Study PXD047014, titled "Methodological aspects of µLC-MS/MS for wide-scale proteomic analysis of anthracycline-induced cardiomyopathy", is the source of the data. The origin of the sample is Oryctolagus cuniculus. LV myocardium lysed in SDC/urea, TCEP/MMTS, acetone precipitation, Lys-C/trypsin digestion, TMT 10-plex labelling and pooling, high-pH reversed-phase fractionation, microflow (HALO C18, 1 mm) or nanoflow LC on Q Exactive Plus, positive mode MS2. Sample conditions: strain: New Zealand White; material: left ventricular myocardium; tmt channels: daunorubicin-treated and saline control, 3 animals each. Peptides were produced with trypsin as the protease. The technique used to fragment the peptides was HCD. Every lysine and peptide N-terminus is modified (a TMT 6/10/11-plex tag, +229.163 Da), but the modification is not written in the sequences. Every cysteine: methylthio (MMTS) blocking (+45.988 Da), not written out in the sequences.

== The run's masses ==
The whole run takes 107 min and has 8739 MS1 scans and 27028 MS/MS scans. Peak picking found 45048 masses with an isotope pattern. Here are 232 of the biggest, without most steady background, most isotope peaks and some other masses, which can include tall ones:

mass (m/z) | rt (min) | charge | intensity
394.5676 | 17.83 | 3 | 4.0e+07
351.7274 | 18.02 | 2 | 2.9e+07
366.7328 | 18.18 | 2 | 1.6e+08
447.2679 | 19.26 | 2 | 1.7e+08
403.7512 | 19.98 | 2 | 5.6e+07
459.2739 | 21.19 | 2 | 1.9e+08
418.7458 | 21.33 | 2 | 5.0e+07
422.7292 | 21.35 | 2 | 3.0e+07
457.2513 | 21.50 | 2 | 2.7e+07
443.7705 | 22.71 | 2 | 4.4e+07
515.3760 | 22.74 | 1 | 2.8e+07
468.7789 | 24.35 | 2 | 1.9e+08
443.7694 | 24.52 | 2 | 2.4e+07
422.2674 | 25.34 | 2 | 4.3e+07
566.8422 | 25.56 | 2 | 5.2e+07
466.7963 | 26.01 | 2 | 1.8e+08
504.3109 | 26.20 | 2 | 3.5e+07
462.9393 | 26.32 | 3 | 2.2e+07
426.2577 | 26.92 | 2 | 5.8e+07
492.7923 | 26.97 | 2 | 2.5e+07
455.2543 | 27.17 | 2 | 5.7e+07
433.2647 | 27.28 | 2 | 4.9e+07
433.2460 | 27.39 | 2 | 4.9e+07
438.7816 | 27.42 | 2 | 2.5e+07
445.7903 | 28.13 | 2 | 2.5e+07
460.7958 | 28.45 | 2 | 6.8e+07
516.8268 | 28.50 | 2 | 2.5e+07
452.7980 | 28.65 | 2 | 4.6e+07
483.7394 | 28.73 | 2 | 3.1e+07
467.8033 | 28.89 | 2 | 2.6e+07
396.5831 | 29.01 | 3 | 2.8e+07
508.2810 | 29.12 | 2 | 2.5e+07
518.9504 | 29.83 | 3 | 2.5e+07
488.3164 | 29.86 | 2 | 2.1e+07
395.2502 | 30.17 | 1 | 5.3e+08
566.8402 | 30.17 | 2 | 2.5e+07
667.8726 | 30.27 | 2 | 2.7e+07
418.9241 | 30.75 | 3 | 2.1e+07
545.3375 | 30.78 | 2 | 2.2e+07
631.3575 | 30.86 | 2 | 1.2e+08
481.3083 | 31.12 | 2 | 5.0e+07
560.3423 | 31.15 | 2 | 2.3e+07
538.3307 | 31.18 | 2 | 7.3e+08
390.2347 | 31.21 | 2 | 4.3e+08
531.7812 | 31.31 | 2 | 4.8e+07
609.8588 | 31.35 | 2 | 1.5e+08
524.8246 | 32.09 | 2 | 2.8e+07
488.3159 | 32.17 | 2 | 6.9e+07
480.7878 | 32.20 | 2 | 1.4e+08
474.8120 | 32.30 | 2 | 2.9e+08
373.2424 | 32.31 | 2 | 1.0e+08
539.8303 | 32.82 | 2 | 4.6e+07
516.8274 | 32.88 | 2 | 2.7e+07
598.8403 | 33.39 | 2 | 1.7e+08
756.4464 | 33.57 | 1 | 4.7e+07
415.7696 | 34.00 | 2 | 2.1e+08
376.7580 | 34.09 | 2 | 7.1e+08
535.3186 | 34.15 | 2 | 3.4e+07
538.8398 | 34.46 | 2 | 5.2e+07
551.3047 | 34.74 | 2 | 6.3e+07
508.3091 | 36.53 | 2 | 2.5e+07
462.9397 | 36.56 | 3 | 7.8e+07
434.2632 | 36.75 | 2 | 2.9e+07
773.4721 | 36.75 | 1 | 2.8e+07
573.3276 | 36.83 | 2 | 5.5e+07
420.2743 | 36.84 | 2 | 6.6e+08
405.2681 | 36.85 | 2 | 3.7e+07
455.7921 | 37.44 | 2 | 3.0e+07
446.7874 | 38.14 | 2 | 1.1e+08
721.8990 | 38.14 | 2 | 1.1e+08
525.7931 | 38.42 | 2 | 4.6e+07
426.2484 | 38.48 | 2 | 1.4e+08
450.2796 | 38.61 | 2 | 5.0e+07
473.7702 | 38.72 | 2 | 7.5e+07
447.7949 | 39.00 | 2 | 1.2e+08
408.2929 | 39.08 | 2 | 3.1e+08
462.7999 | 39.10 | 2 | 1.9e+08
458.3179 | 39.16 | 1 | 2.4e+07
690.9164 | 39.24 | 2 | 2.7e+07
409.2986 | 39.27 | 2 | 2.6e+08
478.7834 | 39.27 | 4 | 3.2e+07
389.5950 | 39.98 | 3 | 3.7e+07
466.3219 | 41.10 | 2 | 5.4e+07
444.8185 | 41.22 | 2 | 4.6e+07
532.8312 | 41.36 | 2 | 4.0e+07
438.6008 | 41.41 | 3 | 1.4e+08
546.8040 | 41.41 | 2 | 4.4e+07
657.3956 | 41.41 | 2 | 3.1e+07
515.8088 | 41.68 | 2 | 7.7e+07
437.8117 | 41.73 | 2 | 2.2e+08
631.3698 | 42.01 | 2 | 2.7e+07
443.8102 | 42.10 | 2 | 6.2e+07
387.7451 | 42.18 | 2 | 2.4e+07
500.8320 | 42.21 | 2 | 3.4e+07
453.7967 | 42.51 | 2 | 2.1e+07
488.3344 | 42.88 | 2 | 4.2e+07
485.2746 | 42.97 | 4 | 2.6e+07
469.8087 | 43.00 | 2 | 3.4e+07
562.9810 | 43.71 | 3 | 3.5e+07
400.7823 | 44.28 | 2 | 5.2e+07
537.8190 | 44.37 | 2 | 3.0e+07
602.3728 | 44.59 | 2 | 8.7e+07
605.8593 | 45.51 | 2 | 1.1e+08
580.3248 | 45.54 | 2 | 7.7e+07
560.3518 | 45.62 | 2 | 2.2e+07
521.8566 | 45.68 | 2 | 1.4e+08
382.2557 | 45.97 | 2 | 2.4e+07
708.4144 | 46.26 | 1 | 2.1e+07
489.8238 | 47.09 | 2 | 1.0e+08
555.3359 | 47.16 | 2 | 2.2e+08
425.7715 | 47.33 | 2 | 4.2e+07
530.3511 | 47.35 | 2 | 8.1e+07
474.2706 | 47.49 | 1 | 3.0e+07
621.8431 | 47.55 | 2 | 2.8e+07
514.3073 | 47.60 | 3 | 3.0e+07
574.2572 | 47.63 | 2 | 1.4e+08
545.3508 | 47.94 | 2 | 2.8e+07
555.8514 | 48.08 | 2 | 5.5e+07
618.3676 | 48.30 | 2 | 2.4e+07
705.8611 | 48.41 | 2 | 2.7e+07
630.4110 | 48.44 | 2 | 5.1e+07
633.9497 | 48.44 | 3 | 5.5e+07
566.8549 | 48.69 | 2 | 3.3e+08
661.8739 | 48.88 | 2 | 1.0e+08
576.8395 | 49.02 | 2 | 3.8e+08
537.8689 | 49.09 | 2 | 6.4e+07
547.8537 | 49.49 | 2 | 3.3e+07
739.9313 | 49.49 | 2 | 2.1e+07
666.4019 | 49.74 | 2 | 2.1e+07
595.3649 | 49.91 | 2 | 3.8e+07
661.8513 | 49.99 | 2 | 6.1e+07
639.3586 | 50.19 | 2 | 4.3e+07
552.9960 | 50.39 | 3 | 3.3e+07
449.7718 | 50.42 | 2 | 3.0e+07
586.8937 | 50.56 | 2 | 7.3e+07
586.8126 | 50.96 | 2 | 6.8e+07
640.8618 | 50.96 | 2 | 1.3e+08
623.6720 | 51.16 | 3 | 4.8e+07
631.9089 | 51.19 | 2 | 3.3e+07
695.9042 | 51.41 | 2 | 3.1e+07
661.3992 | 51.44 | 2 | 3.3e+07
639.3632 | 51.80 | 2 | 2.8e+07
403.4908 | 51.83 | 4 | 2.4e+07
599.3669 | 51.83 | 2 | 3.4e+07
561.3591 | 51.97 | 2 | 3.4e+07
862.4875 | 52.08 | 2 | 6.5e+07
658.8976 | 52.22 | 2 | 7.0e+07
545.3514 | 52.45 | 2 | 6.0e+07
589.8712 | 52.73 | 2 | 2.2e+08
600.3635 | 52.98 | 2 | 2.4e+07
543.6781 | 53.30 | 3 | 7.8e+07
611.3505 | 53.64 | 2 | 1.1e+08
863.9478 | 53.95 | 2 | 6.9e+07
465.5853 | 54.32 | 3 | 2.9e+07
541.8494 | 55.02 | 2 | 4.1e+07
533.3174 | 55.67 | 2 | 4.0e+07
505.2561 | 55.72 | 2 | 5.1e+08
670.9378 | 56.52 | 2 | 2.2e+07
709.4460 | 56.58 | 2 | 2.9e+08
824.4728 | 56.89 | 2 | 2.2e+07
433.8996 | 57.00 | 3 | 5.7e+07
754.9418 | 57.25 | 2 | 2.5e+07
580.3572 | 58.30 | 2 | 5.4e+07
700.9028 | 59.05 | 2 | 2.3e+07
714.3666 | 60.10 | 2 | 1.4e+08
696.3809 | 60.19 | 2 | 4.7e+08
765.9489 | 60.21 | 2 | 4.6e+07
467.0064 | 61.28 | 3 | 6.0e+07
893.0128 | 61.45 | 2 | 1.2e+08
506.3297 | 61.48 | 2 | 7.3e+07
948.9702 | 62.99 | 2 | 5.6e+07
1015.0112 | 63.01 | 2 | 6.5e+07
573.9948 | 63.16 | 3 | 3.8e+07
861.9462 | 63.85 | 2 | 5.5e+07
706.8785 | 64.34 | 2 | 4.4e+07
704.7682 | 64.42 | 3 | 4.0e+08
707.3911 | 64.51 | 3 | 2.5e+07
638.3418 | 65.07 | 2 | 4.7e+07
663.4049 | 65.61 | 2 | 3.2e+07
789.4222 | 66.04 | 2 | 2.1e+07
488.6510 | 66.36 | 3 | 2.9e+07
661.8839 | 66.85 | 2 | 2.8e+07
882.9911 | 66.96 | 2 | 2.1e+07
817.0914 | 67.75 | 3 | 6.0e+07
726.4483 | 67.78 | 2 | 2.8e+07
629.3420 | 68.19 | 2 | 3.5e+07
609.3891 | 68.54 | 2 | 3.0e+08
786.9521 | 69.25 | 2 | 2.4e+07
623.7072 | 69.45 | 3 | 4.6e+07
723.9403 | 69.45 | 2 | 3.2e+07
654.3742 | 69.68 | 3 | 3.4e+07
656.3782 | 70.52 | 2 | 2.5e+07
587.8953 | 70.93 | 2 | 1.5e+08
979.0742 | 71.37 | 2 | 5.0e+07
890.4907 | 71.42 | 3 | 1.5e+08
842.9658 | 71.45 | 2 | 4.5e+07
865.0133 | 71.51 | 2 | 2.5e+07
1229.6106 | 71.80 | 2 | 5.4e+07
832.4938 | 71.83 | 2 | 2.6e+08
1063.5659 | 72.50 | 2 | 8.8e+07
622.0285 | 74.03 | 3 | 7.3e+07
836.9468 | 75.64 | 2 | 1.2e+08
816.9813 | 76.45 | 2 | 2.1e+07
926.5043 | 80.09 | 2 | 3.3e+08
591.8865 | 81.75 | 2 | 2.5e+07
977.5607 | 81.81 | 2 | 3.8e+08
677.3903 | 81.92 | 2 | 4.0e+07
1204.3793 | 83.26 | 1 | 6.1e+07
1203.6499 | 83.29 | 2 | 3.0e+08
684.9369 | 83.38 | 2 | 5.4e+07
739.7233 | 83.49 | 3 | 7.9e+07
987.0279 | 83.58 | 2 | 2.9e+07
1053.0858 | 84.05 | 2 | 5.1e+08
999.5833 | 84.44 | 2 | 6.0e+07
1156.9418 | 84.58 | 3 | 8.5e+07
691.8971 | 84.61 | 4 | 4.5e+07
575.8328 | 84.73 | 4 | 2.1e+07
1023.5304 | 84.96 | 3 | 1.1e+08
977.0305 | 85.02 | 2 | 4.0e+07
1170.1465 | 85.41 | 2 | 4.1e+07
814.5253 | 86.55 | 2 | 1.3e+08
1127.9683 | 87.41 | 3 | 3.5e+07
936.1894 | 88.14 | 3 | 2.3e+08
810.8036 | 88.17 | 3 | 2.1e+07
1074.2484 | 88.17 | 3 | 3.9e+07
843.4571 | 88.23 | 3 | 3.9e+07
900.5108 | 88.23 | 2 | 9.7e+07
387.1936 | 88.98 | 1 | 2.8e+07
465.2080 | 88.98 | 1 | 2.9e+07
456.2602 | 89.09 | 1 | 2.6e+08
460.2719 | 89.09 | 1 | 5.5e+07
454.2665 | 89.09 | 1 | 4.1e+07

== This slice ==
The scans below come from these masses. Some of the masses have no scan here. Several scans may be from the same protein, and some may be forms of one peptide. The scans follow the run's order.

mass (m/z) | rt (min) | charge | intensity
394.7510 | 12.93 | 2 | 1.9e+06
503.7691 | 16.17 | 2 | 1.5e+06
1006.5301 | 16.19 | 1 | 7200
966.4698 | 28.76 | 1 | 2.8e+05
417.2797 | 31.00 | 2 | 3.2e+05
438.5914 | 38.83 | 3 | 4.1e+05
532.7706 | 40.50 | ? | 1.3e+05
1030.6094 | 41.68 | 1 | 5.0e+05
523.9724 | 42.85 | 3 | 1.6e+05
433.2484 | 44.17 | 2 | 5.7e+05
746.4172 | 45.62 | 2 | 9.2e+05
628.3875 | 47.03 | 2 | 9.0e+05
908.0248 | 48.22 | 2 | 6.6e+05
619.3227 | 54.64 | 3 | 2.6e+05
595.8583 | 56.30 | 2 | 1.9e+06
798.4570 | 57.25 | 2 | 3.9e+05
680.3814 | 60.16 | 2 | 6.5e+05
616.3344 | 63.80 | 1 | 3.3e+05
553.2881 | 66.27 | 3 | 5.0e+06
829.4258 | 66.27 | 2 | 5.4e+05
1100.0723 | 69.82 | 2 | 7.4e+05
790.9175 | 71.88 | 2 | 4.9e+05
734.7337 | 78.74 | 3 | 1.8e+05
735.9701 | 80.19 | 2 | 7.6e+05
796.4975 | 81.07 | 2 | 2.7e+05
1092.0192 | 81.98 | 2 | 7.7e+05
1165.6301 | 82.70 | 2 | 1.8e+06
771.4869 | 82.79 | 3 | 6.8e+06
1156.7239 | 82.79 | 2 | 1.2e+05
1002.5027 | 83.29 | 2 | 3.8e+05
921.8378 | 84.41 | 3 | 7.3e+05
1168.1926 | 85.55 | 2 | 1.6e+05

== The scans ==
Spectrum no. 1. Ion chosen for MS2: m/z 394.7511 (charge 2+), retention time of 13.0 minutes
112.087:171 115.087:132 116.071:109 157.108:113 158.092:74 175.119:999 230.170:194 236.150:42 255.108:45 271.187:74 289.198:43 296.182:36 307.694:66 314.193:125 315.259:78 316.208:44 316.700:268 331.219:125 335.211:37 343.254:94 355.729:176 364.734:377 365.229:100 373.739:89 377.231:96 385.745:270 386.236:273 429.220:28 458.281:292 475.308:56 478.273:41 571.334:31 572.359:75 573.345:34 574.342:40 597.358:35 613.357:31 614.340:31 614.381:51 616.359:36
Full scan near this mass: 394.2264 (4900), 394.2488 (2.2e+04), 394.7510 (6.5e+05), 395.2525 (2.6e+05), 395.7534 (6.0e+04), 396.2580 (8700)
Putative IDs: no reliable match

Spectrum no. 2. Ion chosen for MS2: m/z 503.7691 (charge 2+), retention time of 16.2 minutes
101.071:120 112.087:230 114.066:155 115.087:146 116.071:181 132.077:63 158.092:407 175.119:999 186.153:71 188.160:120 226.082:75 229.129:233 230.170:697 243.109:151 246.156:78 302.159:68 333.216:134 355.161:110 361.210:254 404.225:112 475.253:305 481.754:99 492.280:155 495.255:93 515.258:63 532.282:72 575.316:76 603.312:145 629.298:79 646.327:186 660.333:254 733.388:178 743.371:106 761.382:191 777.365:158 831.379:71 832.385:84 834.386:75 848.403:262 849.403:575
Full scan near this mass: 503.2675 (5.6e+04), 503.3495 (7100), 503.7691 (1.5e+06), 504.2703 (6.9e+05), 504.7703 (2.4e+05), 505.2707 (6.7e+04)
Putative IDs: {"MNQGTAR": 0.99}
Fragment annotation: 101.07 Q immonium, 112.09 R-NH3 immonium, 158.09 y1-NH3, 175.12 y1, 229.13 y2-NH3, 230.17 tag ion, 243.11 int(NQ), 246.16 y2, 333.22 a1, 361.21 b1, 404.23 y4, 475.25 b2, 495.26 parent-NH3++, 515.26 y5-NH3, 532.28 y5, 575.32 a3, 603.31 b3, 629.30 y6-NH3, 646.33 y6, 660.33 b4, 733.39 a5, 743.37 b5-H2O, 761.38 b5

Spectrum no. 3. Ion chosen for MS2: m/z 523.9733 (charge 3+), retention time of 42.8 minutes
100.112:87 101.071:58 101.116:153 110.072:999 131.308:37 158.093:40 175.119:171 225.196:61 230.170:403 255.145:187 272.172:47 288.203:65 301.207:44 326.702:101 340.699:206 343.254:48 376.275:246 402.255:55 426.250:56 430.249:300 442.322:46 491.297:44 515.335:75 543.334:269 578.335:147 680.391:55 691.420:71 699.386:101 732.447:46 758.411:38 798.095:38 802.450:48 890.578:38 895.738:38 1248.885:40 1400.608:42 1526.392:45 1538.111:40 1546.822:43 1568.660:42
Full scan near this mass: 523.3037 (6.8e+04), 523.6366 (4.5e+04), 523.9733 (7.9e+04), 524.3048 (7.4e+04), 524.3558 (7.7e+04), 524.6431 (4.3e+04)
Putative IDs: {"AEIHAQLSDK": 0.99}
Fragment annotation: 101.07 Q immonium, 110.07 H immonium, 230.17 tag ion, 301.21 b1, 340.70 b4++, 376.28 y1, 402.26 a2, 430.25 b2, 491.30 y2, 515.34 a3, 543.33 b3, 578.34 y3, 680.39 b4, 691.42 y4, 802.45 y5-NH3

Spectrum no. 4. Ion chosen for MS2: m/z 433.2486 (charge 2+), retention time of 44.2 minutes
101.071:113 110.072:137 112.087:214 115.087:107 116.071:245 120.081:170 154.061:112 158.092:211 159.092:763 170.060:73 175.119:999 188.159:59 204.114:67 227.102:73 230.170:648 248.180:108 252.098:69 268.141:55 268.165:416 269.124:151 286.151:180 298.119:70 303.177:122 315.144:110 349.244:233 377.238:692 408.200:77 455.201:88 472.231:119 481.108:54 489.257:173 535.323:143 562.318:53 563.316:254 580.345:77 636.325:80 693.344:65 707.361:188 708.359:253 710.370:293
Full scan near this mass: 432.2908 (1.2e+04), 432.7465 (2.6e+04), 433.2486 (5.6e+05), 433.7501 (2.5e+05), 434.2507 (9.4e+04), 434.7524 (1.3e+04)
Putative IDs: none found

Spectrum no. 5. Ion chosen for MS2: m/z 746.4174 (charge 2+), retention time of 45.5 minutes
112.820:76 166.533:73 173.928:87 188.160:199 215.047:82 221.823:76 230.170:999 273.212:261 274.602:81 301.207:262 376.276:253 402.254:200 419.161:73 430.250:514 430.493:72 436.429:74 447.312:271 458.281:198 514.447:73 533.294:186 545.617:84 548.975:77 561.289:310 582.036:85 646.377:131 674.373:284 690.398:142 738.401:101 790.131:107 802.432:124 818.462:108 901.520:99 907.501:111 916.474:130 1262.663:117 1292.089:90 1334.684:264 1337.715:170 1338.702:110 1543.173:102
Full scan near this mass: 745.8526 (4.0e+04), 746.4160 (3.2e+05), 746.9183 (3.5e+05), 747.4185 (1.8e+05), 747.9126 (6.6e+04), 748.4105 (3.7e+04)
Putative IDs: {"AEMLQNEAK": 0.99}
Fragment annotation: 230.17 tag ion, 273.21 a1, 301.21 b1, 376.28 y1, 402.25 a2, 430.25 b2, 447.31 y2, 533.29 a3, 561.29 b3, 646.38 a4, 674.37 b4, 690.40 y4, 802.43 b5, 818.46 y5, 916.47 b6

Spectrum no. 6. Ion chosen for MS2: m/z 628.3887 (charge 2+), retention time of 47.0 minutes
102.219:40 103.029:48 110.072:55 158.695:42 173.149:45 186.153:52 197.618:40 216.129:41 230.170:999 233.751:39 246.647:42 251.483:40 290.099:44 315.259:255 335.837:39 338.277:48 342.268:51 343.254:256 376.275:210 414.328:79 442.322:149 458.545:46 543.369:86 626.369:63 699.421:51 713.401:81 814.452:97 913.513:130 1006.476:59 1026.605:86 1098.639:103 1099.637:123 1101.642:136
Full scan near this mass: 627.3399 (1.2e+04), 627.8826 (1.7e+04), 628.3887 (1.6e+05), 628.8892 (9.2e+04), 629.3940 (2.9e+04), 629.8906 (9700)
Putative IDs: {"IVTSSYK": 0.98}
Fragment annotation: 230.17 tag ion, 315.26 a1, 343.25 b1, 376.28 y1, 414.33 a2, 442.32 b2, 543.37 b3, 626.37 y3, 699.42 b5-H2O, 713.40 y4, 814.45 y5, 913.51 y6

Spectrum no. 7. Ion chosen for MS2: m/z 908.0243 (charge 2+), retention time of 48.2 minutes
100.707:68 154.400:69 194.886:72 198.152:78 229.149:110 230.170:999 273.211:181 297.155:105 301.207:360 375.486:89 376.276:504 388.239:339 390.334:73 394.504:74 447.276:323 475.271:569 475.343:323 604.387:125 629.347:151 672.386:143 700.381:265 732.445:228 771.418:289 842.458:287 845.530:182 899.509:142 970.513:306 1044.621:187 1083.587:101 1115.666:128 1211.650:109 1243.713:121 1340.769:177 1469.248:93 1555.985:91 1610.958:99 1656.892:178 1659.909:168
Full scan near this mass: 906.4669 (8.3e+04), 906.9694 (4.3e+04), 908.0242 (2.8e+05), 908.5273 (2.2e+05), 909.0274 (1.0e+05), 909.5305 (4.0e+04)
Putative IDs: {"ASSPGAAAQIQEVK": 0.99}
Fragment annotation: 230.17 tag ion, 273.21 a1, 297.16 int(PGAA), 301.21 b1, 376.28 y1, 388.24 b2, 447.28 a3, 475.27 b3, 475.34 y2, 604.39 y3, 629.35 b5, 672.39 a6, 700.38 b6, 732.45 y4, 771.42 b7, 842.46 b8, 845.53 y5, 899.51 parent-NH3++, 970.51 b9, 1044.62 y7, 1083.59 b10, 1115.67 y8, 1211.65 b11, 1243.71 y10, 1340.77 y11

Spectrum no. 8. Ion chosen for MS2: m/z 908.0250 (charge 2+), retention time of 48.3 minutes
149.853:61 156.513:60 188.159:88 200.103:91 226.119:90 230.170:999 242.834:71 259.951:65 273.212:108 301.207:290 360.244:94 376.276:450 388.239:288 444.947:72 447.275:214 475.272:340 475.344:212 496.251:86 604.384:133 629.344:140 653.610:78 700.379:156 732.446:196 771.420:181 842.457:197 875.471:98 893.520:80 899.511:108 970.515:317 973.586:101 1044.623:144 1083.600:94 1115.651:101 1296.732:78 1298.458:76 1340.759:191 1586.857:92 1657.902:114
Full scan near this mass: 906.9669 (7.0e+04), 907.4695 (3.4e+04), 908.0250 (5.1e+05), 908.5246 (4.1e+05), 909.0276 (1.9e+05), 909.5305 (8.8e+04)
Same precursor as scan 7 and at about the same time. Shared peaks include that scan's b9, b10, y1, y2, y3, y4, y7 and y8.
Putative IDs: {"ASSPGAAAQIQEVK": 0.99}
Fragment annotation: 200.10 int(AQ), 226.12 int(PGA), 230.17 tag ion, 273.21 a1, 301.21 b1, 360.24 a2, 376.28 y1, 388.24 b2, 447.28 a3, 475.27 b3, 475.34 y2, 496.25 int(PGAAAQ), 604.38 y3, 629.34 b5, 700.38 b6, 732.45 y4, 771.42 b7, 842.46 b8, 899.51 parent-NH3++, 970.52 b9, 973.59 y6, 1044.62 y7, 1083.60 b10, 1115.65 y8

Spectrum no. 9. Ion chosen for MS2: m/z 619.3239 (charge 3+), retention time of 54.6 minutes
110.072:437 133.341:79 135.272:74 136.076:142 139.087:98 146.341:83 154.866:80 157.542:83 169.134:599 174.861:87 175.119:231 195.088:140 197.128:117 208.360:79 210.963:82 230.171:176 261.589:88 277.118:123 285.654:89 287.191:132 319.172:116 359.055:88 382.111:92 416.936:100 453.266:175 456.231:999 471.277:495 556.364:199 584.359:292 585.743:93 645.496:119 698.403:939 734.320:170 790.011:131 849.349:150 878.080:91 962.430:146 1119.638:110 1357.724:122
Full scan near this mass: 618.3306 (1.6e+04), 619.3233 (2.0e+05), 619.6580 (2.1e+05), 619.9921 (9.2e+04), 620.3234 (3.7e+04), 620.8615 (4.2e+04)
Putative IDs: {"GPSLNPVLDYDHGSR": 0.99}
Fragment annotation: 110.07 H immonium, 136.08 Y immonium, 169.13 int(PV-CO), 175.12 y1, 195.09 int(HG), 197.13 int(PV), 230.17 tag ion, 287.19 b1, 319.17 y3, 453.27 b3-H2O, 456.23 y4, 471.28 b3, 556.36 a4, 584.36 b4, 698.40 b5, 734.32 y6, 849.35 y7, 962.43 y8

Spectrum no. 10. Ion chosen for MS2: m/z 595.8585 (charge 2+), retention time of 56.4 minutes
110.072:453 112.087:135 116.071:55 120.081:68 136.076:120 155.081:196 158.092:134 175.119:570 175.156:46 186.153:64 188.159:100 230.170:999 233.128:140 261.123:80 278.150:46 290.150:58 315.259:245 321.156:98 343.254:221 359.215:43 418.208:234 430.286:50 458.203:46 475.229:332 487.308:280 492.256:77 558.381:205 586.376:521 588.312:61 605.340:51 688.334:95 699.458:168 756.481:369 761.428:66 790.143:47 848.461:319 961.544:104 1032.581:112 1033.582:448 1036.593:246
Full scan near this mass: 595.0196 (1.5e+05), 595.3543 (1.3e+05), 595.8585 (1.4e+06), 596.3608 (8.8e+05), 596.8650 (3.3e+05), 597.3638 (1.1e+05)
Putative IDs: {"ISGVIGPYR": 0.99}
Fragment annotation: 112.09 R-NH3 immonium, 136.08 Y immonium, 155.08 int(GP), 158.09 y1-NH3, 175.12 y1, 230.17 tag ion, 233.13 int(PY-CO), 261.12 int(PY), 315.26 a1, 321.16 y2-NH3, 343.25 b1, 418.21 y3-NH3, 430.29 b2, 475.23 y4-NH3, 487.31 b3, 492.26 y4, 558.38 a4, 586.38 b4, 588.31 y5-NH3, 605.34 y5, 699.46 b5, 756.48 b6, 761.43 y7, 848.46 y8

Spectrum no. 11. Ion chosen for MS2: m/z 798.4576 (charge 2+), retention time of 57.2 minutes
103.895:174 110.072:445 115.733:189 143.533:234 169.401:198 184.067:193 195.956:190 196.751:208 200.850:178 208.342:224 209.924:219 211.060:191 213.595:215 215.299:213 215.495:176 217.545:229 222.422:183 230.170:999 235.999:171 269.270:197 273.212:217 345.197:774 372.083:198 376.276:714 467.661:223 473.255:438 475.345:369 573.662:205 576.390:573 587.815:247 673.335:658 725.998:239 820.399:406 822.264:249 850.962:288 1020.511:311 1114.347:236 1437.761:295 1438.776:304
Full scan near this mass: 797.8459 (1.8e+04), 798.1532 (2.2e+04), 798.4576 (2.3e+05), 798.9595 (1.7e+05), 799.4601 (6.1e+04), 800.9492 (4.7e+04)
Putative IDs: {"DQAEFTVTVK": 0.99}
Fragment annotation: 230.17 tag ion, 345.20 b1, 376.28 y1, 473.26 b2, 475.35 y2, 576.39 y3, 673.34 b4, 820.40 b5, 1020.51 b7

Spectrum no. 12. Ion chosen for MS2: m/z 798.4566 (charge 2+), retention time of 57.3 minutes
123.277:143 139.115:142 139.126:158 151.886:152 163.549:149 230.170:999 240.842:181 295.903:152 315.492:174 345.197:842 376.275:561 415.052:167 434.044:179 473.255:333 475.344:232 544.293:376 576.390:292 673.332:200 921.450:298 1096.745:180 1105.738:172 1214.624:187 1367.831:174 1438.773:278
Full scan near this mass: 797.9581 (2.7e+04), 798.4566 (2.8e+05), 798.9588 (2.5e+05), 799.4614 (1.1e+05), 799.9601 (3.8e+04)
Same precursor as scan 11 and at about the same time. Recurring here: that scan's b1, b2, b4, y1, y2 and y3.
Putative IDs: {"DQAEFTVTVK": 0.99}
Fragment annotation: 230.17 tag ion, 345.20 b1, 376.28 y1, 473.26 b2, 475.34 y2, 544.29 b3, 576.39 y3, 673.33 b4, 921.45 b6

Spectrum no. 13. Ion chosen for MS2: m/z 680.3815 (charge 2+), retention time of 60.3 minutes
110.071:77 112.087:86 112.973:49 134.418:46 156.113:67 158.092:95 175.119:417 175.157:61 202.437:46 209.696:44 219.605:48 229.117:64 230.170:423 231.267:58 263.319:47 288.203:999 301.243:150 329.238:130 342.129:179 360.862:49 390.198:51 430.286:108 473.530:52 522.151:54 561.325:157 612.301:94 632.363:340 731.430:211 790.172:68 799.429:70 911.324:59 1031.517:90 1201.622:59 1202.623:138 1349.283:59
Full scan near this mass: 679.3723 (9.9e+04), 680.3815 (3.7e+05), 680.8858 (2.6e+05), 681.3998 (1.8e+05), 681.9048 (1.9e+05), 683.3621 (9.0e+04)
Putative IDs: {"VTMAVPEDLR": 0.99}
Fragment annotation: 112.09 R-NH3 immonium, 158.09 y1-NH3, 175.12 y1, 229.12 int(DL), 230.17 tag ion, 288.20 y2, 301.24 a1, 329.24 b1, 342.13 int(PED), 430.29 b2, 561.33 b3, 612.30 y5-NH3, 632.36 b4, 731.43 b5, 799.43 y7, 1031.52 y9

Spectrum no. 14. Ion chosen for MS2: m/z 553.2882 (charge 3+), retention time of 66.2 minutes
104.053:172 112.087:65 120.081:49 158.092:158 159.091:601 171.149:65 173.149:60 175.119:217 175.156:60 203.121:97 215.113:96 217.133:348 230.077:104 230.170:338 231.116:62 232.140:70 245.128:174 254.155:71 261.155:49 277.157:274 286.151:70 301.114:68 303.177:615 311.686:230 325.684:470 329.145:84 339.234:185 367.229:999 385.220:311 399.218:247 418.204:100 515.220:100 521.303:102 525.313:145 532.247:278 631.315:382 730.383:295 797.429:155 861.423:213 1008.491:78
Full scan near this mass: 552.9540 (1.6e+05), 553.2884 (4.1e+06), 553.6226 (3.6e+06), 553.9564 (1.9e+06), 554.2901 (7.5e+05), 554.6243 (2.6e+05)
Putative IDs: {"HWPFMVVNDAGR": 0.99}
Fragment annotation: 104.05 M immonium, 112.09 R-NH3 immonium, 120.08 F immonium, 158.09 y1-NH3, 159.09 W immonium, 175.12 y1, 203.12 int(MV-CO), 215.11 y2-NH3, 217.13 int(PF-CO), 230.08 int(ND), 230.17 tag ion, 231.12 int(MV), 232.14 y2, 245.13 int(PF), 277.16 b2++, 286.15 y3-NH3, 301.11 int(NDA), 303.18 y3, 325.68 b3++, 329.15 int(VND), 339.23 a1, 367.23 b1, 399.22 b4++, 418.20 y4, 515.22 y5-NH3, 525.31 a2, 532.25 y5, 631.32 y6, 730.38 y7, 797.43 b4, 861.42 y8, 1008.49 y9

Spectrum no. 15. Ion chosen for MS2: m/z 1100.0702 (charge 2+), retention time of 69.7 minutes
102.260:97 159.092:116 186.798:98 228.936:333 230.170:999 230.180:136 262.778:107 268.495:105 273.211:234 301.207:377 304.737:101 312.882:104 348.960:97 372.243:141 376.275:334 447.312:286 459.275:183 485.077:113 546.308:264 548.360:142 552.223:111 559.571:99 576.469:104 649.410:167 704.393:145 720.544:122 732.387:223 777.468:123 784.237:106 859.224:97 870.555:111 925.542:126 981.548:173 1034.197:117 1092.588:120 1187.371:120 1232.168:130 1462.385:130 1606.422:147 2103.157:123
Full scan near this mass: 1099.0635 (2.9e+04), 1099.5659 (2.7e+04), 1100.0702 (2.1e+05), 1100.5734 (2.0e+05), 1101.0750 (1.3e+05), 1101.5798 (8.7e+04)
Putative IDs: {"AASSWLEDEGFGATTAK": 0.99}
Fragment annotation: 159.09 W immonium, 230.17 tag ion, 273.21 a1, 301.21 b1, 372.24 b2, 376.28 y1, 447.31 y2, 459.28 b3, 546.31 b4, 548.36 y3, 649.41 y4, 704.39 a5, 732.39 b5, 777.47 y6, 981.55 y8, 1092.59 y9-H2O

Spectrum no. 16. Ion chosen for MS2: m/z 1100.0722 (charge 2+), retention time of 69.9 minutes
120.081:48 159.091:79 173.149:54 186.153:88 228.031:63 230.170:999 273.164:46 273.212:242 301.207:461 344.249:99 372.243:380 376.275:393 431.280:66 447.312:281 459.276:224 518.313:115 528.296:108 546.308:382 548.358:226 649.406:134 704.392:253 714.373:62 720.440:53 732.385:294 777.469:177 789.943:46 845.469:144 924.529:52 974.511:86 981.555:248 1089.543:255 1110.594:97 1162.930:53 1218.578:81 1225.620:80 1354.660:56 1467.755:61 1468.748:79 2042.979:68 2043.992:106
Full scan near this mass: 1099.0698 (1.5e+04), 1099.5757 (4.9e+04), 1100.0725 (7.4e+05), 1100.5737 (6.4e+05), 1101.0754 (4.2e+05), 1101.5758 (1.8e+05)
The same precursor as scan 15 and at about the same time. Shared peaks include scan 15's b4, b5, y1, y2, y3, y4, y6 and y8.
Putative IDs: {"AASSWLEDEGFGATTAK": 0.99}
Fragment annotation: 120.08 F immonium, 159.09 W immonium, 230.17 tag ion, 273.21 a1, 301.21 b1, 344.25 a2, 372.24 b2, 376.28 y1, 431.28 a3, 447.31 y2, 459.28 b3, 518.31 a4, 528.30 b4-H2O, 546.31 b4, 548.36 y3, 649.41 y4, 704.39 a5, 714.37 b5-H2O, 720.44 y5, 732.39 b5, 777.47 y6, 845.47 b6, 924.53 y7, 974.51 b7, 981.56 y8, 1089.54 b8, 1110.59 y9, 1218.58 b9, 1225.62 y10, 1354.66 y11, 1467.76 y12, 1468.75 y12 M+1

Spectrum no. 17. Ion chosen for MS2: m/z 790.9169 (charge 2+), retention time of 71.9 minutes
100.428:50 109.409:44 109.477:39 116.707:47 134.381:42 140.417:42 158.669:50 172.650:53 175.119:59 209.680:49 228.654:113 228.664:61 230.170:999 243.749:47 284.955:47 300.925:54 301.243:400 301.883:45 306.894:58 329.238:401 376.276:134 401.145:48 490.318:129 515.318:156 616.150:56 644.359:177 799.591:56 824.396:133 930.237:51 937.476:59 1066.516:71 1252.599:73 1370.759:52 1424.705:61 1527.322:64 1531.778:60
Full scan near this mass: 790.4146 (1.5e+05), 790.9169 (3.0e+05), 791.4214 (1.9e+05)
Putative IDs: {"VWELGGCANK": 0.90}
Fragment annotation: 230.17 tag ion, 301.24 a1, 329.24 b1, 376.28 y1, 490.32 y2, 515.32 b2, 644.36 b3, 824.40 y6, 937.48 y7, 1066.52 y8, 1252.60 y9

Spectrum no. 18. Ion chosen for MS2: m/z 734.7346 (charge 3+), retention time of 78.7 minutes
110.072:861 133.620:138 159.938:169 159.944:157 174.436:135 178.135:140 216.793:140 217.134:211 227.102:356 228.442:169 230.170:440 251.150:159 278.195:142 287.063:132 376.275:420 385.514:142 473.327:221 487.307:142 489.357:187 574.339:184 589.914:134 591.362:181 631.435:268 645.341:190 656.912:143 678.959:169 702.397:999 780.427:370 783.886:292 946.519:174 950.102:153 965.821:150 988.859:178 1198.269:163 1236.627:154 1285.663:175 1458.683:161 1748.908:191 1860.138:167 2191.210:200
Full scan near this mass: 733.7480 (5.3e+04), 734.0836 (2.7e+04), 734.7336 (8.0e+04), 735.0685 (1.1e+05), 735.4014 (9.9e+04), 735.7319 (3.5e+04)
Putative IDs: {"GISSQPFPELHCAALK": 0.99}
Fragment annotation: 110.07 H immonium, 230.17 tag ion, 376.28 y1, 487.31 b3, 489.36 y2, 574.34 b4, 631.44 y4, 702.40 b5, 780.43 y5, 946.52 b7

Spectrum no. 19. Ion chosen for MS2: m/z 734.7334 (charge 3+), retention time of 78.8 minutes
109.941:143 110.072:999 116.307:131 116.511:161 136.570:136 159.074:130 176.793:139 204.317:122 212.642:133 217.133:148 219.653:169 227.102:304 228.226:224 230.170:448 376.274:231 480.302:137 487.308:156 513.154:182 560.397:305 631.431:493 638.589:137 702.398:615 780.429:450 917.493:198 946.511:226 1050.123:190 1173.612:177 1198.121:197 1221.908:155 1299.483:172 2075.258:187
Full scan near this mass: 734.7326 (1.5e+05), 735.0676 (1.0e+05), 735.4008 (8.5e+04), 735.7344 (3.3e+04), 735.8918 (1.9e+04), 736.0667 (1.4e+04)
The same precursor as scan 18 and at about the same time. The peaks in common include that scan's b3, b5, b7, y1, y4 and y5.
Putative IDs: {"GISSQPFPELHCAALK": 0.99}
Fragment annotation: 110.07 H immonium, 227.10 int(PE), 230.17 tag ion, 376.27 y1, 487.31 b3, 560.40 y3, 631.43 y4, 702.40 b5, 780.43 y5, 917.49 y6, 946.51 b7

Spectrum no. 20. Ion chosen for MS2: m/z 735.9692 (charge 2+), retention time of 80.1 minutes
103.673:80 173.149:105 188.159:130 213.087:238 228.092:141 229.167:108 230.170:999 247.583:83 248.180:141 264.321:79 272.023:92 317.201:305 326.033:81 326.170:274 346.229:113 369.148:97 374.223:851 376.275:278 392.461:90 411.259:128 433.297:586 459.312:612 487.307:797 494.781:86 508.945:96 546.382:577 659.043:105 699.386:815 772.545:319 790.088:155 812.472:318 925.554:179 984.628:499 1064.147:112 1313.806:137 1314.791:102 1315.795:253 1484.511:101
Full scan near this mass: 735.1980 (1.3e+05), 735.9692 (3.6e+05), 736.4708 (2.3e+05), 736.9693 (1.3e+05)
Putative IDs: {"SGLPDLILGK": 0.99}
Fragment annotation: 213.09 int(PD), 230.17 tag ion, 317.20 b1, 326.17 int(LPD), 346.23 a2, 374.22 b2, 376.28 y1, 433.30 y2, 459.31 a3, 487.31 b3, 546.38 y3, 699.39 b5, 772.55 y5, 812.47 b6, 925.55 b7, 984.63 y7

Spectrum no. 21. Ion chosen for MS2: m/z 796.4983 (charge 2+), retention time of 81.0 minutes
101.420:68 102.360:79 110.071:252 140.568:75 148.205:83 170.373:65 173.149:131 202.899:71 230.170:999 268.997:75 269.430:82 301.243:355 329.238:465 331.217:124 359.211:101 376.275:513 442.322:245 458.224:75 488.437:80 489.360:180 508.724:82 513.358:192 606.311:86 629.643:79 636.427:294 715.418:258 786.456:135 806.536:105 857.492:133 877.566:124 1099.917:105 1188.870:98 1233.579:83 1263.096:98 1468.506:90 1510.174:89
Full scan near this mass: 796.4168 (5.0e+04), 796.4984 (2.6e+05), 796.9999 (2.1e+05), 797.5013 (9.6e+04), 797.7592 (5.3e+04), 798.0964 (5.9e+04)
Putative IDs: {"VLASDAAVFLK": 0.99}
Fragment annotation: 230.17 tag ion, 301.24 a1, 329.24 b1, 376.28 y1, 442.32 b2, 489.36 y2, 513.36 b3, 636.43 y3, 715.42 b5, 786.46 b6, 806.54 y5, 857.49 b7, 877.57 y6

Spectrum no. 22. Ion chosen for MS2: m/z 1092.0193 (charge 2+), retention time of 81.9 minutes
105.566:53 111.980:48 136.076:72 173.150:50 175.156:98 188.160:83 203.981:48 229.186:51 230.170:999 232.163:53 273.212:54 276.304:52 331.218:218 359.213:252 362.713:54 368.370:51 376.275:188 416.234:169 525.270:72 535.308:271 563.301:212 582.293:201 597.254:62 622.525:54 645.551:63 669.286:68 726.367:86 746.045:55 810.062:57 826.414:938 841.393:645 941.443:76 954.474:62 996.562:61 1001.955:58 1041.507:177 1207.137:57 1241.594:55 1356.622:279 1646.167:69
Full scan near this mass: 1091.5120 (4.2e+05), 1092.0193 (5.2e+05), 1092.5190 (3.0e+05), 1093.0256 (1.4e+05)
Putative IDs: {"EGFYDLSAEDPFGCK selected as M+1": 0.99}
Fragment annotation: 136.08 Y immonium, 230.17 tag ion, 331.22 a1, 359.21 b1, 376.28 y1, 416.23 b2, 525.27 y2, 535.31 a3, 563.30 b3, 582.29 y3, 726.37 b4, 826.41 y5, 841.39 b5, 941.44 y6, 954.47 b6, 1041.51 b7, 1241.59 b9, 1356.62 b10

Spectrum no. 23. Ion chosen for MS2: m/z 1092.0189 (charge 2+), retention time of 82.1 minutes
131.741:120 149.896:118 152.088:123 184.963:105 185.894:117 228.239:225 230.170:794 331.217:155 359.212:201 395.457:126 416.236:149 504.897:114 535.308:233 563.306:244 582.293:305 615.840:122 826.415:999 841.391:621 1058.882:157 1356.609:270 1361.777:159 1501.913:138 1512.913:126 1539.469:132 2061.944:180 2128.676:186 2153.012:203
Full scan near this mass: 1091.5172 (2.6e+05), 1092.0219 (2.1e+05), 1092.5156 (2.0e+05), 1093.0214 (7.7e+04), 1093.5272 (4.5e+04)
Putative IDs: {"EGFYDLSAEDPFGCK selected as M+1": 0.90}
Fragment annotation: 230.17 tag ion, 331.22 a1, 359.21 b1, 416.24 b2, 535.31 a3, 563.31 b3, 582.29 y3, 826.42 y5, 841.39 b5, 1356.61 b10

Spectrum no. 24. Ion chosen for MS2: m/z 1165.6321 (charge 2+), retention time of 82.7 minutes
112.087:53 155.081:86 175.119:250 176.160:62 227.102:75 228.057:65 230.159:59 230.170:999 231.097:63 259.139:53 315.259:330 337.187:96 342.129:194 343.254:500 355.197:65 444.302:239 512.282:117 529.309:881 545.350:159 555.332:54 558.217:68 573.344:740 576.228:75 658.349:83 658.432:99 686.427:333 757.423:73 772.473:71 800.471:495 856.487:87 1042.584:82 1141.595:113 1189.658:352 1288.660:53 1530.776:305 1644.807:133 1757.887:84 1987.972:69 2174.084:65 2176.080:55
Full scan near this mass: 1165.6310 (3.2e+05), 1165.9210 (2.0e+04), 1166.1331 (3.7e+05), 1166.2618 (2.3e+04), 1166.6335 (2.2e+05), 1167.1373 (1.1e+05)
Putative IDs: {"ITELNPEDFSVVVEPGVTR": 0.99}
Fragment annotation: 112.09 R-NH3 immonium, 155.08 int(PG), 175.12 y1, 227.10 int(PE), 230.17 tag ion, 231.10 int(TE), 259.14 y2-NH3, 315.26 a1, 342.13 int(PED), 343.25 b1, 355.20 int(PGVT), 444.30 b2, 512.28 y5-NH3, 529.31 y5, 545.35 a3, 555.33 b3-H2O, 573.34 b3, 576.23 int(PEDFS), 658.35 y6, 658.43 a4, 686.43 b4, 757.42 y7, 772.47 a5, 800.47 b5, 856.49 y8, 1042.58 y10, 1141.60 b8, 1189.66 y11, 1288.66 b9, 1530.78 y14, 1644.81 y15

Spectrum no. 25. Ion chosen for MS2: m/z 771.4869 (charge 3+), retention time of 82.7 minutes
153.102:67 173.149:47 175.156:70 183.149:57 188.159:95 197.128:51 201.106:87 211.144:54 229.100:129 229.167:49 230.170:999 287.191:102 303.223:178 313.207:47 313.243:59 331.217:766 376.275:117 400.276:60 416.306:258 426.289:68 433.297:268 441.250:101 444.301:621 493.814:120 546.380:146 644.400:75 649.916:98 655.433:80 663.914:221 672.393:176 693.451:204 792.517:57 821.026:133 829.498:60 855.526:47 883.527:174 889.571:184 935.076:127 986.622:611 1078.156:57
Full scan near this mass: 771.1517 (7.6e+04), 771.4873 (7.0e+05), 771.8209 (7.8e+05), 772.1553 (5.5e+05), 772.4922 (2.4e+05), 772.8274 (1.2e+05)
Putative IDs: {"TIPMPISKPPVFIGK": 0.99}
Fragment annotation: 183.15 int(IP-CO), 197.13 int(PV), 201.11 int(PM-CO), 211.14 int(IP), 229.10 int(PM), 230.17 tag ion, 303.22 a1, 331.22 b1, 376.28 y1, 416.31 a2, 426.29 b2-H2O, 433.30 y2, 441.25 int(PPVF), 444.30 b2, 493.81 y7++, 546.38 y3, 644.40 a4, 655.43 int(PISK), 663.91 b8++, 672.39 b4, 693.45 y4, 792.52 y5, 821.03 y11++, 883.53 int(PMPISK), 889.57 y6, 935.08 y13++, 986.62 y7

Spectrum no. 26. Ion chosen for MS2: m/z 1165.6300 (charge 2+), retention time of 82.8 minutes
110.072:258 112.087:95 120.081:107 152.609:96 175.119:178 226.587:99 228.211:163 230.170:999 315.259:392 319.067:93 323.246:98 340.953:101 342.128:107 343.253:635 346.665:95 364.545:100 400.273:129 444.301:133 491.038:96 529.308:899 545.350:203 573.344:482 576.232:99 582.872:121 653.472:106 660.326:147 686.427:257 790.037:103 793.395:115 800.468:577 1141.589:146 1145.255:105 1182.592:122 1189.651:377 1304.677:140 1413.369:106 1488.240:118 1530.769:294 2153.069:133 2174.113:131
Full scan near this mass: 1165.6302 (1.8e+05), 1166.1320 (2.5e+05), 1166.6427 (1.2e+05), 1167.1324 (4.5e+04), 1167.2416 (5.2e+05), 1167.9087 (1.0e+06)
The same precursor as scan 24 and at about the same time. The peaks in common include scan 24's b3, b4, b5, b8, y1, y5, y11 and y14.
Putative IDs: {"ITELNPEDFSVVVEPGVTR": 0.99}
Fragment annotation: 112.09 R-NH3 immonium, 120.08 F immonium, 175.12 y1, 230.17 tag ion, 315.26 a1, 342.13 int(PED), 343.25 b1, 444.30 b2, 529.31 y5, 545.35 a3, 573.34 b3, 576.23 int(PEDFS), 686.43 b4, 800.47 b5, 1141.59 b8, 1189.65 y11, 1304.68 y12, 1530.77 y14

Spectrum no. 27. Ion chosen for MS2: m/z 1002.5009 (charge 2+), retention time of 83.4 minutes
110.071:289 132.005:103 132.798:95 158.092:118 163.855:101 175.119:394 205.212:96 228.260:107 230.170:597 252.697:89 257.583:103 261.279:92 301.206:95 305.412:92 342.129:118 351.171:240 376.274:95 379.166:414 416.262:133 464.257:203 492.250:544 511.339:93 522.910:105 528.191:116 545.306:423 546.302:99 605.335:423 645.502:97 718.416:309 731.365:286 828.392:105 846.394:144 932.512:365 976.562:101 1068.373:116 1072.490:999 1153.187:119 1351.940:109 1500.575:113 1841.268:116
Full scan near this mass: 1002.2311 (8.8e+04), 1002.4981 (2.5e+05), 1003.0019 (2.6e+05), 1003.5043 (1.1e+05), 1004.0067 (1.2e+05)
Putative IDs: {"CILLVDPEDADELQR": 0.99}
Fragment annotation: 158.09 y1-NH3, 175.12 y1, 230.17 tag ion, 342.13 int(DPE), 351.17 a1, 379.17 b1, 416.26 y3, 464.26 a2, 492.25 b2, 528.19 int(PEDAD), 545.31 y4, 605.34 b3, 718.42 b4, 731.37 y6, 846.39 y7, 932.51 b6, 1072.49 y9

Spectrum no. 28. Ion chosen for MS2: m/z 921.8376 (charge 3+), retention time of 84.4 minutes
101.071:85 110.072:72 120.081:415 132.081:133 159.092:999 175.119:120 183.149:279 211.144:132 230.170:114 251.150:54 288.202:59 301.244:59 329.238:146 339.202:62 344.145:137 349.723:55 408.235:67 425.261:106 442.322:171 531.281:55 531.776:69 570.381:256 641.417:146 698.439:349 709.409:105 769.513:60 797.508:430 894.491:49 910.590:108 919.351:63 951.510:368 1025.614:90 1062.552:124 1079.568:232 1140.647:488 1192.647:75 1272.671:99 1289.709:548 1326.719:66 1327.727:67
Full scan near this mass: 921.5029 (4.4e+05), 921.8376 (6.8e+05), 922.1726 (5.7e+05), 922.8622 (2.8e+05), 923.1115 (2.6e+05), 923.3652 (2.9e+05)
Putative IDs: {"VLQAGVLDDWFPLQGGQGQVHLR selected as M+1": 0.99}
Fragment annotation: 101.07 Q immonium, 110.07 H immonium, 120.08 F immonium, 159.09 W immonium, 175.12 y1, 183.15 int(PL-CO), 211.14 int(PL), 230.17 tag ion, 251.15 int(HL), 288.20 y2, 301.24 a1, 329.24 b1, 339.20 int(PLQ), 344.15 int(LDD), 408.24 y3-NH3, 425.26 y3, 442.32 b2, 531.78 y10-NH3++, 570.38 b3, 641.42 b4, 698.44 b5, 709.41 y6, 769.51 a6, 797.51 b6, 894.49 y8, 910.59 b7, 951.51 y9, 1025.61 b8, 1079.57 y10, 1140.65 b9, 1192.65 y11, 1272.67 y12-NH3, 1289.71 y12, 1326.72 b10, 1327.73 b10 M+1

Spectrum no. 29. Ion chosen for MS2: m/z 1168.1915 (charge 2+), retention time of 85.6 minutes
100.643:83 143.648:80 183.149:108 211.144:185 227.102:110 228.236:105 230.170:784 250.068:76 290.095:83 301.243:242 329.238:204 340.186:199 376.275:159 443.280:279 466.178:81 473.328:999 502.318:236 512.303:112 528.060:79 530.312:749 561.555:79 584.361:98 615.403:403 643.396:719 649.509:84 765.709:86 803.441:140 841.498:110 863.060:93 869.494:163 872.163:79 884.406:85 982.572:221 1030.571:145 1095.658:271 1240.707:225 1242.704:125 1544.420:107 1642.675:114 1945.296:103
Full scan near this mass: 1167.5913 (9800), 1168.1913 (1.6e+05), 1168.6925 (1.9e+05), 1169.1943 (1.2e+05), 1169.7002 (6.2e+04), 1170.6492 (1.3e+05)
Putative IDs: {"VNSLPELLPILNSNEPK": 0.99}
Fragment annotation: 183.15 int(LP-CO), 211.14 int(LP), 227.10 int(PE), 230.17 tag ion, 301.24 a1, 329.24 b1, 340.19 int(LPE), 376.28 y1, 443.28 b2, 473.33 y2, 502.32 a3, 512.30 b3-H2O, 530.31 b3, 584.36 y3-H2O, 615.40 a4, 643.40 b4, 803.44 y5, 841.50 a6, 869.49 b6, 982.57 b7, 1030.57 y7, 1095.66 b8, 1240.71 y9

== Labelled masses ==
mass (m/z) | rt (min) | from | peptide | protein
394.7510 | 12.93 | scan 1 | unknown | -
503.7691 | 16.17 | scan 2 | MNQGTAR | MATR3
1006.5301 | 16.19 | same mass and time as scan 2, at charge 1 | MNQGTAR | MATR3
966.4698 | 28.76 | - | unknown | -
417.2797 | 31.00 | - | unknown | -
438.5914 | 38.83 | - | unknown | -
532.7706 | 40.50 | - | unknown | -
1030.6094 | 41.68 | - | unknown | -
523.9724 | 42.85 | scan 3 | AEIHAQLSDK | ITGA6
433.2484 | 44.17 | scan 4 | unknown | -
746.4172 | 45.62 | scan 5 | AEMLQNEAK | LAMB1
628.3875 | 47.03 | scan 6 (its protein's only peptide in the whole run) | IVTSSYK | CTSZ (rests on one peptide)
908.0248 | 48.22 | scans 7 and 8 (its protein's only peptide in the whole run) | ASSPGAAAQIQEVK | SLC4A1 (rests on one peptide)
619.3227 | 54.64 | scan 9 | GPSLNPVLDYDHGSR | MATR3
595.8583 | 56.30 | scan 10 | ISGVIGPYR | LAMB1
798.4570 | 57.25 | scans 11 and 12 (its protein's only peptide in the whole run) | DQAEFTVTVK | FSD2 (rests on one peptide)
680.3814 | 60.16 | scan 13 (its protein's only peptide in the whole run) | VTMAVPEDLR | FXR2 (rests on one peptide)
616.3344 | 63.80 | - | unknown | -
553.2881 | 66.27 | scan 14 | HWPFMVVNDAGR | HSPA8
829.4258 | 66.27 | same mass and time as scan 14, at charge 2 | HWPFMVVNDAGR | HSPA8
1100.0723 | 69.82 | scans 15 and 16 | AASSWLEDEGFGATTAK | HYOU1
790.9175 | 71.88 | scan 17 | VWELGGCANK | SRPRA
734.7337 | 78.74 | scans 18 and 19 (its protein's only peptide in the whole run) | GISSQPFPELHCAALK | PSMD5 (rests on one peptide)
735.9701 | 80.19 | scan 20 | SGLPDLILGK | EPS15
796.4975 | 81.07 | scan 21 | VLASDAAVFLK | EPS15
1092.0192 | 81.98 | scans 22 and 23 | EGFYDLSAEDPFGCK selected as M+1 | LAMB1
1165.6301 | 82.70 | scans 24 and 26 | ITELNPEDFSVVVEPGVTR | LDHD
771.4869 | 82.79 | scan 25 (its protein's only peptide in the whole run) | TIPMPISKPPVFIGK | DBT (rests on one peptide)
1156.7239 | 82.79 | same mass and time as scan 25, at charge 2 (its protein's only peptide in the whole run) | TIPMPISKPPVFIGK | DBT (rests on one peptide)
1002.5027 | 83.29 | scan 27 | CILLVDPEDADELQR | LDHD
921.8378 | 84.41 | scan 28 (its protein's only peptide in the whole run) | VLQAGVLDDWFPLQGGQGQVHLR selected as M+1 | ESYT1 (rests on one peptide)
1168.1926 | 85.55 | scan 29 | VNSLPELLPILNSNEPK | ITGA6

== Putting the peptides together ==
- Scans 2 and 9: 2 peptides of Matrin-3 (MATR3, G1TX94). These scans cover residues 45-51 and 193-207 of its 847 residues.
- Scans 3 and 29: 2 peptides of Integrin subunit alpha 6 (ITGA6, G1SD83). These scans cover residues 479-495 and 939-948 of its 955 residues.
- Scans 5, 10, 22 and 23: 3 peptides of Laminin subunit beta 1 (LAMB1, G1T7X6). These scans cover residues 439-453, 1159-1167 and 1669-1677 of its 1736 residues.
- Scans 20 and 21: 2 peptides of Epidermal growth factor receptor substrate 15 (EPS15, G1SLH7). These scans cover residues 34-44 and 46-55 of its 898 residues.
- Scans 24, 26 and 27: 2 peptides of Probable D-lactate dehydrogenase, mitochondrial (LDHD, G1SGE9). These scans cover residues 122-140 and 406-420 of its 484 residues.